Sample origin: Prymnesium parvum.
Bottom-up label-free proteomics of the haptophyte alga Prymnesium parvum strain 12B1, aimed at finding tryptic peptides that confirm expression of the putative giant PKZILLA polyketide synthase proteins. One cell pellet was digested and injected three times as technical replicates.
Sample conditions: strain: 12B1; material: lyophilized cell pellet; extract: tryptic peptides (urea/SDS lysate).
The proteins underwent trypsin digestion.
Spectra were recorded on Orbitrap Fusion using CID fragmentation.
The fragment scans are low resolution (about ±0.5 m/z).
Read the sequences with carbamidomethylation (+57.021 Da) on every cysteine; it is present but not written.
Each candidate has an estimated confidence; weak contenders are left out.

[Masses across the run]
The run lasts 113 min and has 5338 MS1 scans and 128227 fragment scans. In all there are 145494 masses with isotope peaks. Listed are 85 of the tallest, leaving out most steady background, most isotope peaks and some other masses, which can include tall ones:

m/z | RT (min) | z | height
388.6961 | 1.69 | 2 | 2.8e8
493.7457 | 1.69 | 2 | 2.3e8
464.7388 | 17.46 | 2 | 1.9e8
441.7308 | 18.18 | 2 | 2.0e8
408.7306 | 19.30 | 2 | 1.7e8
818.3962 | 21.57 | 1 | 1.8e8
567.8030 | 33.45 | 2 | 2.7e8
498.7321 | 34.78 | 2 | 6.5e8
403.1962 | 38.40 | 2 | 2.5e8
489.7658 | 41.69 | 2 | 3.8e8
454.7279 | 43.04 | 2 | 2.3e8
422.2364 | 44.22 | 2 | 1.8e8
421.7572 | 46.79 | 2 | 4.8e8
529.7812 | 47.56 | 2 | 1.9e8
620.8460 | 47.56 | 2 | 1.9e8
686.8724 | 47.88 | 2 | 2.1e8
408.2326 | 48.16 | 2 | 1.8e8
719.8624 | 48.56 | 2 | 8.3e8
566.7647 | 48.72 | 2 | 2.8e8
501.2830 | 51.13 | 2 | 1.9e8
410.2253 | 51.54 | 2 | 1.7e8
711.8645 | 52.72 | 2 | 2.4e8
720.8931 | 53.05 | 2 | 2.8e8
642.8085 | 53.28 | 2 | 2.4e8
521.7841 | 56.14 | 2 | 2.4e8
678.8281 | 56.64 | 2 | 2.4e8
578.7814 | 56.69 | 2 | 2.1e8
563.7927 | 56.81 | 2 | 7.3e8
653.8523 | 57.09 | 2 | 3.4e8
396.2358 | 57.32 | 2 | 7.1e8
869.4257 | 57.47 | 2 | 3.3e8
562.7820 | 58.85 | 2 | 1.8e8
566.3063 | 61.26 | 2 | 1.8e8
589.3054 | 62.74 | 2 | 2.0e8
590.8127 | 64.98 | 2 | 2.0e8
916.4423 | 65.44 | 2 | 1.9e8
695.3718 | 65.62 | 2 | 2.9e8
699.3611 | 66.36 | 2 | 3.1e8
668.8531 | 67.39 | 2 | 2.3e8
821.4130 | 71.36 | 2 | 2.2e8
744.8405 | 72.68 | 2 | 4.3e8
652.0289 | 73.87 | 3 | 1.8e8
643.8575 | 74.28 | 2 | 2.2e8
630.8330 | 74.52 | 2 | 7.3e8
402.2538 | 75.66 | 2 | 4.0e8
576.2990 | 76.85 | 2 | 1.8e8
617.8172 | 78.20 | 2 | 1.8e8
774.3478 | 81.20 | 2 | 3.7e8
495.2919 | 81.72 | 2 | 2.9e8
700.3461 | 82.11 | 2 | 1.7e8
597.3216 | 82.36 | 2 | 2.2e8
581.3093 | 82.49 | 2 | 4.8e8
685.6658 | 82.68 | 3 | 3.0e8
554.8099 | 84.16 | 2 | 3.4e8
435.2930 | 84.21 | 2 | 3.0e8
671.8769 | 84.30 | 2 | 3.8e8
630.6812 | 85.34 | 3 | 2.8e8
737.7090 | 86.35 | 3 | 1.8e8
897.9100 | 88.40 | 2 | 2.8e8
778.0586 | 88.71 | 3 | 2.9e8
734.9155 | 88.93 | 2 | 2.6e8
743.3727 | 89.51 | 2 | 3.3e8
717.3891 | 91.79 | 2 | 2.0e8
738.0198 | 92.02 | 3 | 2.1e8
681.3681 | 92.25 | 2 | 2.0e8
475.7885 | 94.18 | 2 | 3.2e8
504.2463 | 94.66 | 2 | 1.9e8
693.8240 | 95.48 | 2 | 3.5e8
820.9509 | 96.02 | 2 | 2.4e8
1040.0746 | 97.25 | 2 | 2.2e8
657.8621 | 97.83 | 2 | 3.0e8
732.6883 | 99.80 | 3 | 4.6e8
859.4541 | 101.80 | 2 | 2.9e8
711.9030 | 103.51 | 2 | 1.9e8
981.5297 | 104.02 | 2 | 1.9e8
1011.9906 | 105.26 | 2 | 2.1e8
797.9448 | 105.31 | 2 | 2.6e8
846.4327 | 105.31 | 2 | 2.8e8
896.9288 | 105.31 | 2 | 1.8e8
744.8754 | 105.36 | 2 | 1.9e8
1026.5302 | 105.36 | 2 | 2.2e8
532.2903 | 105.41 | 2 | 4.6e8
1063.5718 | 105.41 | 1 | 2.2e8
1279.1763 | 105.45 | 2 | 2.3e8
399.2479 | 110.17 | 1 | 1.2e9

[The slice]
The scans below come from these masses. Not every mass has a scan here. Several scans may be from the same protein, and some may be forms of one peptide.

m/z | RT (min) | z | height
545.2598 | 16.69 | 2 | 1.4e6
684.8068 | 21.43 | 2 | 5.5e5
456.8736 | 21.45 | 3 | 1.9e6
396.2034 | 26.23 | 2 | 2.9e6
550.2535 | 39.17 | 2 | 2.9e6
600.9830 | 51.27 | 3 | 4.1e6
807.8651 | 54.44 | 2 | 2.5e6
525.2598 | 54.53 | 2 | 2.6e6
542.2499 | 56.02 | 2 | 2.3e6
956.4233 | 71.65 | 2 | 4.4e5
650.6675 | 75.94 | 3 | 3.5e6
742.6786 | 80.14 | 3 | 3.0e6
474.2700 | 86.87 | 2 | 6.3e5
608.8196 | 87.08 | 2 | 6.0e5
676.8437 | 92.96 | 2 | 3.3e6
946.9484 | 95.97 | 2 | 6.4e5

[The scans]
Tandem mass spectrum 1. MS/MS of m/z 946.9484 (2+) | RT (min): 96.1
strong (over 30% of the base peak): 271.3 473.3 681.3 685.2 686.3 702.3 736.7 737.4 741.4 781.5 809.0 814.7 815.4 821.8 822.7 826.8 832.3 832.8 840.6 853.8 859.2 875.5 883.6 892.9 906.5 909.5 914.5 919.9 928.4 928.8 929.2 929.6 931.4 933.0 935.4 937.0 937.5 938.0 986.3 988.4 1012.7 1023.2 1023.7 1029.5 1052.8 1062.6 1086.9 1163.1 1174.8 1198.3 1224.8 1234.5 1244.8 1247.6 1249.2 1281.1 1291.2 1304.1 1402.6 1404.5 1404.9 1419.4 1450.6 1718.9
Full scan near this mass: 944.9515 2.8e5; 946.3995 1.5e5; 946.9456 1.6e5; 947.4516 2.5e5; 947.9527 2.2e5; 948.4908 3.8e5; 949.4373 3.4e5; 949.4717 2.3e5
Marked peaks:
702.3  y6
815.4  y7
914.5  y8
1029.5  y9
1244.8  y12
1404.9  y13
1718.9  b17
938.0  precursor-H2O²⁺
Matches:
#1 SVSSQCGSADVLEELGVR	90%
From: anthranilate phosphoribosyltransferase (AB1Y20_023428, A0AB34JEF8)

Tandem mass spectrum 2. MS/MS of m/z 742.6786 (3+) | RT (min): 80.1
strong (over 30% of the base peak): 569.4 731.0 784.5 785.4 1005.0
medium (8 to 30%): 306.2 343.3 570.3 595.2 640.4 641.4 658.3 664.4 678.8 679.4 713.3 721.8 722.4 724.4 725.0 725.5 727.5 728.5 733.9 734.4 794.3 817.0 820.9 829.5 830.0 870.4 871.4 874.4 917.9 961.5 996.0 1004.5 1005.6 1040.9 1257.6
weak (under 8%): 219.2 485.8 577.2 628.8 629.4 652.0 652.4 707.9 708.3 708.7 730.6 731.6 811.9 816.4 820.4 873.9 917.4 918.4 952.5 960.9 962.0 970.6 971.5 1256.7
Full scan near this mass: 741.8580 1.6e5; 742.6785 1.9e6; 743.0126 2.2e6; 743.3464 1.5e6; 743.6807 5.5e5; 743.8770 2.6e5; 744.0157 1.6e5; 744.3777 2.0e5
Marked peaks:
343.3  y3
569.4  y5
640.4  y6
727.5  y7
784.5  y8
970.6  y9
485.8  y9²⁺
678.8  y13²⁺
816.4  y15²⁺
874.4  y16²⁺
917.9  y17²⁺
960.9  y18²⁺
1004.5  y19²⁺
219.2  b2
306.2  b3
595.2  b6
870.4  b8
1256.7  b12
628.8  b12²⁺
721.8  b13²⁺
794.3  b15²⁺
829.5  b16²⁺
1040.9  b20²⁺
733.9  y14-H2O²⁺
724.4  b7-H2O
820.4  b16-H2O²⁺
570.3  y5 isotope
641.4  y6 isotope
728.5  y7 isotope
785.4  y8 isotope
Matches:
#1 AFSSSDFKPSSDWGSAPEPVK	99%
From: ENTH domain-containing protein (AB1Y20_016550, A0AB34ID40)

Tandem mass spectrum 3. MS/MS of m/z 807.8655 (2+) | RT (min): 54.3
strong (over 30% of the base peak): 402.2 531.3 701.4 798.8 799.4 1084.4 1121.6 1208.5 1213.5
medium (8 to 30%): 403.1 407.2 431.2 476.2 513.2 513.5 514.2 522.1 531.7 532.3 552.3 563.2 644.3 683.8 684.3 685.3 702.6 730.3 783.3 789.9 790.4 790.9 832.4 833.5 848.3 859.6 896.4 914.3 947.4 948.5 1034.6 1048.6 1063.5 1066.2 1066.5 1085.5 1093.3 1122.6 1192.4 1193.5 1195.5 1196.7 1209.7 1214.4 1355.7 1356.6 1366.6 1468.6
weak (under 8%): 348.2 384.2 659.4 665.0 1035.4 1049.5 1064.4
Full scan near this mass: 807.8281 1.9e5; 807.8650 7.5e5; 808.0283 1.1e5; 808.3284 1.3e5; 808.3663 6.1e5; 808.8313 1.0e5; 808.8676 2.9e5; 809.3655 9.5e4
Marked peaks:
402.2  y4
531.3  y5
644.3  y6
701.4  y7
832.4  y8
947.4  y9
1034.6  y10
1121.6  y11
1208.5  y12
1366.6  y14
683.8  y14²⁺
407.2  b4
783.3  b8
914.3  b9
1084.4  b11
1213.5  b12
1468.6  b15
384.2  y4-H2O
513.2  y5-H2O
476.2  b5-H2O
563.2  b6-H2O
896.4  b9-H2O
1066.5  b11-H2O
1195.5  b12-H2O
798.8  precursor-H2O²⁺
403.1  y4 isotope
948.5  y9 isotope
1035.4  y10 isotope
1085.5  b11 isotope
1122.6  y11 isotope
1209.7  y12 isotope
1214.4  b12 isotope
Matches:
#1 FTGTSSSDMGIEPSAK	99%
From: ENTH domain-containing protein (AB1Y20_016550, A0AB34ID40)

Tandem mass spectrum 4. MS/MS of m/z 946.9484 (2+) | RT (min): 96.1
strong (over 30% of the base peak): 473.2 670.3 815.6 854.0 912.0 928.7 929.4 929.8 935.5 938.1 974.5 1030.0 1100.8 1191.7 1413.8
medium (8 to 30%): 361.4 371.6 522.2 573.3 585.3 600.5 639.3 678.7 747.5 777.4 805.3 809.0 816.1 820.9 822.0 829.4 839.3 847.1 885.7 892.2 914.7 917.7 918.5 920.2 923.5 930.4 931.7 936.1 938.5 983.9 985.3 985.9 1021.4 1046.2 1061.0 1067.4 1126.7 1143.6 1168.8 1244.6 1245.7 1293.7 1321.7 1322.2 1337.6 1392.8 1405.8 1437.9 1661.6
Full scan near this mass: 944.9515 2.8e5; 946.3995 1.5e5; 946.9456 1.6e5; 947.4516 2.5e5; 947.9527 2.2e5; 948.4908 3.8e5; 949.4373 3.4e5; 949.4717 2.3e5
The same precursor as scan 1 and at about the same time. Shared peaks include that scan's y7, y8, y9 and y12.
Marked peaks:
573.3  y5
815.6  y7
914.7  y8
1030.0  y9
1100.8  y10
1244.6  y12
854.0  y16²⁺
361.4  b4
1191.7  b12
938.1  precursor-H2O²⁺
Matches:
#1 SVSSQCGSADVLEELGVR	99%
From: anthranilate phosphoribosyltransferase (AB1Y20_023428, A0AB34JEF8)

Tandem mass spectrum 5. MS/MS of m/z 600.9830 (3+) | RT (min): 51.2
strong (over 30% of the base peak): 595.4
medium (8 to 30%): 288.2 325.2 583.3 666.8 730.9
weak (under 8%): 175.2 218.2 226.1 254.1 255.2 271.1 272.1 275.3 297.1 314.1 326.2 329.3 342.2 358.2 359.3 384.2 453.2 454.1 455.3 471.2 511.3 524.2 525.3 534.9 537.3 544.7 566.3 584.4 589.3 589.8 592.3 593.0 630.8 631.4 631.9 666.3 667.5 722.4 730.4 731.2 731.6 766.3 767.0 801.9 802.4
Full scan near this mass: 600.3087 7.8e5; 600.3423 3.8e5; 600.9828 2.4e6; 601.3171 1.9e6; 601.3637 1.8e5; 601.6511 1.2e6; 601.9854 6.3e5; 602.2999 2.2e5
Marked peaks:
275.3  y2
544.7  y10²⁺
630.8  y12²⁺
666.8  y13²⁺
730.9  y14²⁺
271.1  b3
254.1  b3-NH3
325.2  b4-NH3
453.2  b5-NH3
524.2  b6-NH3
454.1  b5-NH3 isotope
525.3  b6-NH3 isotope
Matches:
#1 QAAAQAATQVAGTELDKK	99%
From: ENTH domain-containing protein (AB1Y20_016550, A0AB34ID40)

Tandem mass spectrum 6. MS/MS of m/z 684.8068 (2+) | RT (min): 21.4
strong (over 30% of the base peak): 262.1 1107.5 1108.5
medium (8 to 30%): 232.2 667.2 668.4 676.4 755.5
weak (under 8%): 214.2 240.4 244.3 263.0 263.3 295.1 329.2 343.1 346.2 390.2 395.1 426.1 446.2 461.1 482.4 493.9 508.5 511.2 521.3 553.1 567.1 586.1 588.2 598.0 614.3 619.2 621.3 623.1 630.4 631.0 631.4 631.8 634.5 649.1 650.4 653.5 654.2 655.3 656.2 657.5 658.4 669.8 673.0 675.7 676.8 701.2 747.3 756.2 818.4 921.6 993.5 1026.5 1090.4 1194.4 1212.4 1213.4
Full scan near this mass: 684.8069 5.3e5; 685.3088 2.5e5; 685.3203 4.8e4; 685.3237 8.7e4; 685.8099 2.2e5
Marked peaks:
262.1  y2
521.3  y5
755.5  y7
1026.5  y10
1212.4  y12
214.2  b2
343.1  b3
614.3  b6
701.2  b7
1107.5  b11
446.2  y4-H2O
650.4  y6-H2O
1090.4  b11-NH3
1108.5  b11 isotope
1213.4  y12 isotope
Matches:
#1 RGEAAESFGSDSR	99%
From: ENTH domain-containing protein (AB1Y20_016550, A0AB34ID40)

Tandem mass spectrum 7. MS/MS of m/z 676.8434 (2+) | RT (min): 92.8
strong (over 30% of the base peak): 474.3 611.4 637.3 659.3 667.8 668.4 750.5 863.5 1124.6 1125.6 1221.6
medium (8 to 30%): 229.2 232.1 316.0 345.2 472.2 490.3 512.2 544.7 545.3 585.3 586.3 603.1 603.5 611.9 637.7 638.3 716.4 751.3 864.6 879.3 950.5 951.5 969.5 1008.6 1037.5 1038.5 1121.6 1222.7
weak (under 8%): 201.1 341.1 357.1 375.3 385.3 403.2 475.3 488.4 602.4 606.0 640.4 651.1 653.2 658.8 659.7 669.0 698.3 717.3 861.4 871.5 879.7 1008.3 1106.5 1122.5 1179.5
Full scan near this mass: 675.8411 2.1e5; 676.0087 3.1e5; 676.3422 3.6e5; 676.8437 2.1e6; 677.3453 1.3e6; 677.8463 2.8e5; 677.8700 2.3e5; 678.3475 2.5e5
Marked peaks:
232.1  y2
345.2  y3
474.3  y4
637.3  y5
750.5  y6
863.5  y7
950.5  y8
1037.5  y9
1124.6  y10
1221.6  y11
611.4  y11²⁺
229.2  b2
316.0  b3
403.2  b4
490.3  b5
716.4  b7
879.3  b8
1008.6  b9
1121.6  b10
602.4  y11-H2O²⁺
385.3  b4-H2O
472.2  b5-H2O
585.3  b6-H2O
698.3  b7-H2O
861.4  b8-H2O
201.1  a2
375.3  a4
667.8  precursor-H2O²⁺
475.3  y4 isotope
586.3  b6-H2O isotope
717.3  b7 isotope
751.3  y6 isotope
864.6  y7 isotope
951.5  y8 isotope
1038.5  y9 isotope
1122.5  b10 isotope
1125.6  y10 isotope
1222.7  y11 isotope
Matches:
#1 MPSSSLLYELGR	99%
From: ENTH domain-containing protein (AB1Y20_016550, A0AB34ID40)

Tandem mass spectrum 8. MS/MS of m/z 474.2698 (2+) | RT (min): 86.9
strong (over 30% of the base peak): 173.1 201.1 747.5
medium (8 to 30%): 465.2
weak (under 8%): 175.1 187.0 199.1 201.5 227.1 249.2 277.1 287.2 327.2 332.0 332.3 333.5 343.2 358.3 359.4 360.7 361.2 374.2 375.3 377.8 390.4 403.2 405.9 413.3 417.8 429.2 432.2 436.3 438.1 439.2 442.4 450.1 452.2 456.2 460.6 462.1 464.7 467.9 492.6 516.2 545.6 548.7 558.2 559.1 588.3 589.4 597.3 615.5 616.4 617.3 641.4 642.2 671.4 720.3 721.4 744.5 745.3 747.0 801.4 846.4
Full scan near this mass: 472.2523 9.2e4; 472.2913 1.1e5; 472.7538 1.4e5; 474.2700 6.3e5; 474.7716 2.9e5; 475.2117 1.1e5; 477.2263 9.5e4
Marked peaks:
432.2  y3
545.6  y4
616.4  y5
747.5  y6
201.1  b2
332.3  b3
403.2  b4
615.5  b6
801.4  b7
173.1  a2
465.2  precursor-H2O²⁺
617.3  y5 isotope
Matches:
#1 TVMALVWK	99%
From: ENTH domain-containing protein (AB1Y20_016550, A0AB34ID40)

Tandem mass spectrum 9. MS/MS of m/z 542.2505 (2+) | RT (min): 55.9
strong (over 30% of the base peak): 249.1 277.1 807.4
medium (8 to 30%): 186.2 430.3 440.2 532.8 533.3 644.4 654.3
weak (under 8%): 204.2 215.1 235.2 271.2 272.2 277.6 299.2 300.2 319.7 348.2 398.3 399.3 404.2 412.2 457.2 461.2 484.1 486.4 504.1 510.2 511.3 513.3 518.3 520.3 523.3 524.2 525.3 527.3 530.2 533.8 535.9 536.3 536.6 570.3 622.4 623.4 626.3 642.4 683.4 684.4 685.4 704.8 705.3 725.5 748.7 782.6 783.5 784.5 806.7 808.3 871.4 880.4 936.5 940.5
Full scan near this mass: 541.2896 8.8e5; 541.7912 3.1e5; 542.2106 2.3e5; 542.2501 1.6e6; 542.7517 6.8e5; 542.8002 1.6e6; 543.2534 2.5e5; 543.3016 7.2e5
Marked peaks:
204.2  y2
430.3  y4
644.4  y6
807.4  y7
404.2  y7²⁺
936.5  y8
277.1  b2
440.2  b3
654.3  b5
880.4  b7
186.2  y2-H2O
249.1  a2
511.3  a4
533.3  precursor-H2O²⁺
808.3  y7 isotope
Matches:
#1 FEYVDPEGK	99%
From: ENTH domain-containing protein (AB1Y20_016550, A0AB34ID40)

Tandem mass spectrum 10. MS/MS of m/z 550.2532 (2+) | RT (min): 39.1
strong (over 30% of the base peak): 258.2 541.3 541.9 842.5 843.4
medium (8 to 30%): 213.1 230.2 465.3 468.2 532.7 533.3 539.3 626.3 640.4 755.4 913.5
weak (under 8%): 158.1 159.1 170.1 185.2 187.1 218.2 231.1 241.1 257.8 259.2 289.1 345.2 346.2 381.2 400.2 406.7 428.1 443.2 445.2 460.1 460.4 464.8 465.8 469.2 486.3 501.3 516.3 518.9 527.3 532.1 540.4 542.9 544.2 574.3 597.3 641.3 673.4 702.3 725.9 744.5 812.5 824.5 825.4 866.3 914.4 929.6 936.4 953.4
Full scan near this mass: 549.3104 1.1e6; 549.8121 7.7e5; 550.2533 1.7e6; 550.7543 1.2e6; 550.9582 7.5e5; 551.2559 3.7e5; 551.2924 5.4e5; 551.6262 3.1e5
Marked peaks:
218.2  y2
381.2  y3
468.2  y4
539.3  y5
640.4  y6
755.4  y7
842.5  y8
913.5  y9
258.2  b2
345.2  b3
953.4  b9
824.5  y8-H2O
230.2  a2
533.3  a5
541.3  precursor-H2O²⁺
540.4  y5 isotope
641.3  y6 isotope
843.4  y8 isotope
914.4  y9 isotope
Matches:
#1 WASDTASYAK	99%
From: ENTH domain-containing protein (AB1Y20_016550, A0AB34ID40)

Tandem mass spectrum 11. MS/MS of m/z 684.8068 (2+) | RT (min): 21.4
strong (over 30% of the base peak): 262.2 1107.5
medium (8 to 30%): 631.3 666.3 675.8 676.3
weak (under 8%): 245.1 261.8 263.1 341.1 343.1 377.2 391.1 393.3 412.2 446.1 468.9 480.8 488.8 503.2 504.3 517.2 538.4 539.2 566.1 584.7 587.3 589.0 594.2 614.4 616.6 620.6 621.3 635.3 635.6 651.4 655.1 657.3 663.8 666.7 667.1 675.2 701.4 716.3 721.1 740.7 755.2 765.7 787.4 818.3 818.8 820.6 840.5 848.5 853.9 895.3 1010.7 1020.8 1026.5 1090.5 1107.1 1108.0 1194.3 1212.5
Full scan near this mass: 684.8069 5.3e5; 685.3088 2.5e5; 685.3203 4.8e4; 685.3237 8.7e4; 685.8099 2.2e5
Same precursor as scan 6 and at about the same time. Recurring here: scan 6's b3, b6, b7, b11, y2, y10 and y12.
Marked peaks:
262.2  y2
377.2  y3
1026.5  y10
1212.5  y12
343.1  b3
614.4  b6
701.4  b7
848.5  b8
1107.5  b11
651.4  y6-NH3
1090.5  b11-NH3
675.8  precursor-H2O²⁺
Matches:
#1 RGEAAESFGSDSR	99%
From: ENTH domain-containing protein (AB1Y20_016550, A0AB34ID40)

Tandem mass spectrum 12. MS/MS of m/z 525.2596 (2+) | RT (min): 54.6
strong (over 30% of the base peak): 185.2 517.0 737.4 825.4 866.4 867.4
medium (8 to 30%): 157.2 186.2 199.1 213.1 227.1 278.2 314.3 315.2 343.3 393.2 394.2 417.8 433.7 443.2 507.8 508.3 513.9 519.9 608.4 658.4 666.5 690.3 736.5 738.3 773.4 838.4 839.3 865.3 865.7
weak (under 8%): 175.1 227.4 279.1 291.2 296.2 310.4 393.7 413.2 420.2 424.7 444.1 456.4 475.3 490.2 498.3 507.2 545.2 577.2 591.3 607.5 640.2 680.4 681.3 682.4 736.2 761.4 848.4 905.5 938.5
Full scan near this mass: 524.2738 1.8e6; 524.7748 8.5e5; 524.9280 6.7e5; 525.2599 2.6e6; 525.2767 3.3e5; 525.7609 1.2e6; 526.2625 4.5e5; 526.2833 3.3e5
Marked peaks:
278.2  y2
393.2  y3
607.5  y5
736.5  y6
865.7  y7
185.2  b2
314.3  b3
443.2  b4
848.4  y7-NH3
296.2  b3-H2O
157.2  a2
Matches:
#1 ALEETIDMK	99%
From: ENTH domain-containing protein (AB1Y20_016550, A0AB34ID40)

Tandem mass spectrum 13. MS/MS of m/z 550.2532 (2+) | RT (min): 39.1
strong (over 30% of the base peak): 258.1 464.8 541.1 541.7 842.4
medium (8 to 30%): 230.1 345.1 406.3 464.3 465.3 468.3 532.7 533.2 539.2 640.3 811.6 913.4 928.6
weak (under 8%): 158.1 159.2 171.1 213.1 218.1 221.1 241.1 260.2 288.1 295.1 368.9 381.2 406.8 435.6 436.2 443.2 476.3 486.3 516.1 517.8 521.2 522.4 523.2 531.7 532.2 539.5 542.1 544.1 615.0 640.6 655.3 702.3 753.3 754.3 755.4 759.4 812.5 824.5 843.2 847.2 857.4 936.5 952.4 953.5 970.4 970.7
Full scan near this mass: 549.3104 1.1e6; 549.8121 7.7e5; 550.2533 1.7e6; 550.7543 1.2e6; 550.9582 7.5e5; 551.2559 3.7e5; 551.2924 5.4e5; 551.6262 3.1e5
The same precursor as scan 10 and at about the same time. Shared peaks include scan 10's y2, y3, y4, y5, y6, y7, y8 and y9.
Marked peaks:
218.1  y2
381.2  y3
468.3  y4
539.2  y5
640.3  y6
755.4  y7
842.4  y8
913.4  y9
258.1  b2
345.1  b3
521.2  y5-H2O
522.4  y5-NH3
230.1  a2
533.2  a5
541.1  precursor-H2O²⁺
Matches:
#1 WASDTASYAK	99%
From: ENTH domain-containing protein (AB1Y20_016550, A0AB34ID40)

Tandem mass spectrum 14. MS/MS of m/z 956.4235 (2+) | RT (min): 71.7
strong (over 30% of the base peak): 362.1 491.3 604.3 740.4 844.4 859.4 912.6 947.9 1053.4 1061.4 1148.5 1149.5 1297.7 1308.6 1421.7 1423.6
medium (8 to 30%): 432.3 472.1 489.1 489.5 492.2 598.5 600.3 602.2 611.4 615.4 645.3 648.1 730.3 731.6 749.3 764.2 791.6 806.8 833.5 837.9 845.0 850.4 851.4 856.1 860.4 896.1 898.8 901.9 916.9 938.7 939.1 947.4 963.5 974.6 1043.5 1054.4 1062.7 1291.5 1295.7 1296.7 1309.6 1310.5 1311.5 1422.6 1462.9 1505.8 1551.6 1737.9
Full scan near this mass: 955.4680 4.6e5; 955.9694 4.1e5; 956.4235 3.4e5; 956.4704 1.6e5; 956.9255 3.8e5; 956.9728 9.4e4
Marked peaks:
489.1  y4
602.2  y5
730.3  y6
859.4  y7
974.6  y8
1061.4  y9
1148.5  y10
1308.6  y11
1421.7  y12
844.4  y14²⁺
362.1  b3
491.3  b4
604.3  b5
764.2  b6
1053.4  b9
1423.6  b12
1737.9  b15
472.1  y4-NH3
1043.5  y9-H2O
1291.5  y11-NH3
833.5  b7-H2O
947.4  precursor-H2O²⁺
492.2  b4 isotope
860.4  y7 isotope
1054.4  b9 isotope
1149.5  y10 isotope
1309.6  y11 isotope
1422.6  y12 isotope
Matches:
#1 [-17.0265]-QLHELCSSDEQLNAER	99%
From: ENTH domain-containing protein (AB1Y20_016550, A0AB34ID40)

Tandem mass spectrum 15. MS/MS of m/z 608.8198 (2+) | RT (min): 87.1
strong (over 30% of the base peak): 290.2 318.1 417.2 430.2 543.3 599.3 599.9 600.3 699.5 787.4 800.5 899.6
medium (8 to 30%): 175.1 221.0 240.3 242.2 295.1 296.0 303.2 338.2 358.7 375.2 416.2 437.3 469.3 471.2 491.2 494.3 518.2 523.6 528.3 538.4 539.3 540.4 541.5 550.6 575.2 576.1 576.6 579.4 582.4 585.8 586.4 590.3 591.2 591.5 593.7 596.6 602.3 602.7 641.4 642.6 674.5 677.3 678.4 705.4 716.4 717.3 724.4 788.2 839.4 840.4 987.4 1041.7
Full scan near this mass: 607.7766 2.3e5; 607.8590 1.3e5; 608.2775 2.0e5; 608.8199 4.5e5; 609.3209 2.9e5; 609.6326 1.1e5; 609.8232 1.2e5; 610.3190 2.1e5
Marked peaks:
430.2  y4
543.3  y5
699.5  y7
800.5  y8
899.6  y9
318.1  b2
417.2  b3
518.2  b4
575.2  b5
674.5  b6
787.4  b7
290.2  a2
599.9  precursor-H2O²⁺
788.2  b7 isotope
Matches:
#1 WMVTGVLPEGK	99%
From: Diacylglycerol kinase (AB1Y20_015577, A0AB34K1C5)

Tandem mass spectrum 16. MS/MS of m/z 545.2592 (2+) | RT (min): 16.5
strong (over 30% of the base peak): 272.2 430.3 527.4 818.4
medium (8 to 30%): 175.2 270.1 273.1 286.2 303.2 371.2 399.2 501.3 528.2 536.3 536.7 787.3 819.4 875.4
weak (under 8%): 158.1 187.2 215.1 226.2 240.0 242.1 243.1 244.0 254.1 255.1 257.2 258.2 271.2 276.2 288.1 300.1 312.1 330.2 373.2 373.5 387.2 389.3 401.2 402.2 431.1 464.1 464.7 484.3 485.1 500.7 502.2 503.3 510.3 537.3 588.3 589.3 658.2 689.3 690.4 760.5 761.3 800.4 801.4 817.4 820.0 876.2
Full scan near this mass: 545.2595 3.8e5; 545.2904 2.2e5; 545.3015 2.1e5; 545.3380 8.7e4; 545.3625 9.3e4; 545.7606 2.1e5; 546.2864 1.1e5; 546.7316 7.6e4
Marked peaks:
175.2  y1
272.2  y2
387.2  y3
501.3  y4
588.3  y5
689.3  y6
875.4  y8
215.1  b2
330.2  b3
401.2  b4
818.4  b8
158.1  y1-NH3
312.1  b3-H2O
800.4  b8-H2O
187.2  a2
373.2  a4
536.3  precursor-H2O²⁺
402.2  b4 isotope
690.4  y6 isotope
819.4  b8 isotope
876.2  y8 isotope
Matches:
#1 LTDATSNDPR	99%
From: ENTH domain-containing protein (AB1Y20_016550, A0AB34ID40)

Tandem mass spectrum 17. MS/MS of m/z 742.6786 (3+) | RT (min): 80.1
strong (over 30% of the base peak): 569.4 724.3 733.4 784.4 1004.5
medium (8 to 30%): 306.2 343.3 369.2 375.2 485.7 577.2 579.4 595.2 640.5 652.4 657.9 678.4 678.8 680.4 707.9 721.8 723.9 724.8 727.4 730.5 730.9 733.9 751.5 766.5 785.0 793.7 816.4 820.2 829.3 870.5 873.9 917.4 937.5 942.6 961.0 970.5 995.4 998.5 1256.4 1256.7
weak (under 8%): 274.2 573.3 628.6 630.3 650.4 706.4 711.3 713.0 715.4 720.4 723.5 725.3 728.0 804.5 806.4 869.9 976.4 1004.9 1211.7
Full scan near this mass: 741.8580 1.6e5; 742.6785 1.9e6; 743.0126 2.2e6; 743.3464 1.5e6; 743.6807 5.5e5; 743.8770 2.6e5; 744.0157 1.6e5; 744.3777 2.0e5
Same precursor as scan 2 and at about the same time. Shared peaks include scan 2's y7, y8, y9, y13²⁺, y15²⁺, y17²⁺, y18²⁺ and y19²⁺.
Marked peaks:
343.3  y3
569.4  y5
640.5  y6
727.4  y7
784.4  y8
970.5  y9
630.3  y12²⁺
678.8  y13²⁺
816.4  y15²⁺
873.9  y16²⁺
917.4  y17²⁺
961.0  y18²⁺
1004.5  y19²⁺
306.2  b3
595.2  b6
870.5  b8
1256.7  b12
628.6  b12²⁺
721.8  b13²⁺
829.3  b16²⁺
942.6  b18²⁺
766.5  y8-H2O
733.9  y14-H2O²⁺
995.4  y19-H2O²⁺
375.2  b4-H2O
577.2  b6-H2O
724.3  b7-H2O
785.0  b15-H2O²⁺
Matches:
#1 AFSSSDFKPSSDWGSAPEPVK	99%
From: ENTH domain-containing protein (AB1Y20_016550, A0AB34ID40)

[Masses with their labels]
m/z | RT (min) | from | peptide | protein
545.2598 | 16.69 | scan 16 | LTDATSNDPR | ENTH domain-containing protein (A0AB34ID40)
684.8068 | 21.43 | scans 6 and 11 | RGEAAESFGSDSR | ENTH domain-containing protein (A0AB34ID40)
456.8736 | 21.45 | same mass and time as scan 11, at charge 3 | RGEAAESFGSDSR | ENTH domain-containing protein (A0AB34ID40)
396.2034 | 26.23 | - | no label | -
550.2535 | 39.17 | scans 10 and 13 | WASDTASYAK | ENTH domain-containing protein (A0AB34ID40)
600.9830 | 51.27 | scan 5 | QAAAQAATQVAGTELDKK | ENTH domain-containing protein (A0AB34ID40)
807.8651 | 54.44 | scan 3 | FTGTSSSDMGIEPSAK | ENTH domain-containing protein (A0AB34ID40)
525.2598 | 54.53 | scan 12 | ALEETIDMK | ENTH domain-containing protein (A0AB34ID40)
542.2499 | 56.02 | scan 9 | FEYVDPEGK | ENTH domain-containing protein (A0AB34ID40)
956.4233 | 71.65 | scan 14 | [-17.0265]-QLHELCSSDEQLNAER | ENTH domain-containing protein (A0AB34ID40)
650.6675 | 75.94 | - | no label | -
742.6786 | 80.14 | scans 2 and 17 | AFSSSDFKPSSDWGSAPEPVK | ENTH domain-containing protein (A0AB34ID40)
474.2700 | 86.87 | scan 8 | TVMALVWK | ENTH domain-containing protein (A0AB34ID40)
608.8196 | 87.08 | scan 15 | WMVTGVLPEGK | Diacylglycerol kinase (A0AB34K1C5)
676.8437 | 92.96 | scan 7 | MPSSSLLYELGR | ENTH domain-containing protein (A0AB34ID40)
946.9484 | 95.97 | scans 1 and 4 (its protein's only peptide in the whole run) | SVSSQCGSADVLEELGVR | anthranilate phosphoribosyltransferase (A0AB34JEF8) (rests on one peptide)

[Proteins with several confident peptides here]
- Scans 2, 3, 5, 6, 7, 8, 9, 10, 11, 12, 13, 14, 16 and 17: 11 peptides of ENTH domain-containing protein (AB1Y20_016550, A0AB34ID40). These scans cover residues 7-34, 66-73, 120-128, 140-155, 165-180, 251-272, 319-327, 368-380 and 385-405 of its 798 residues.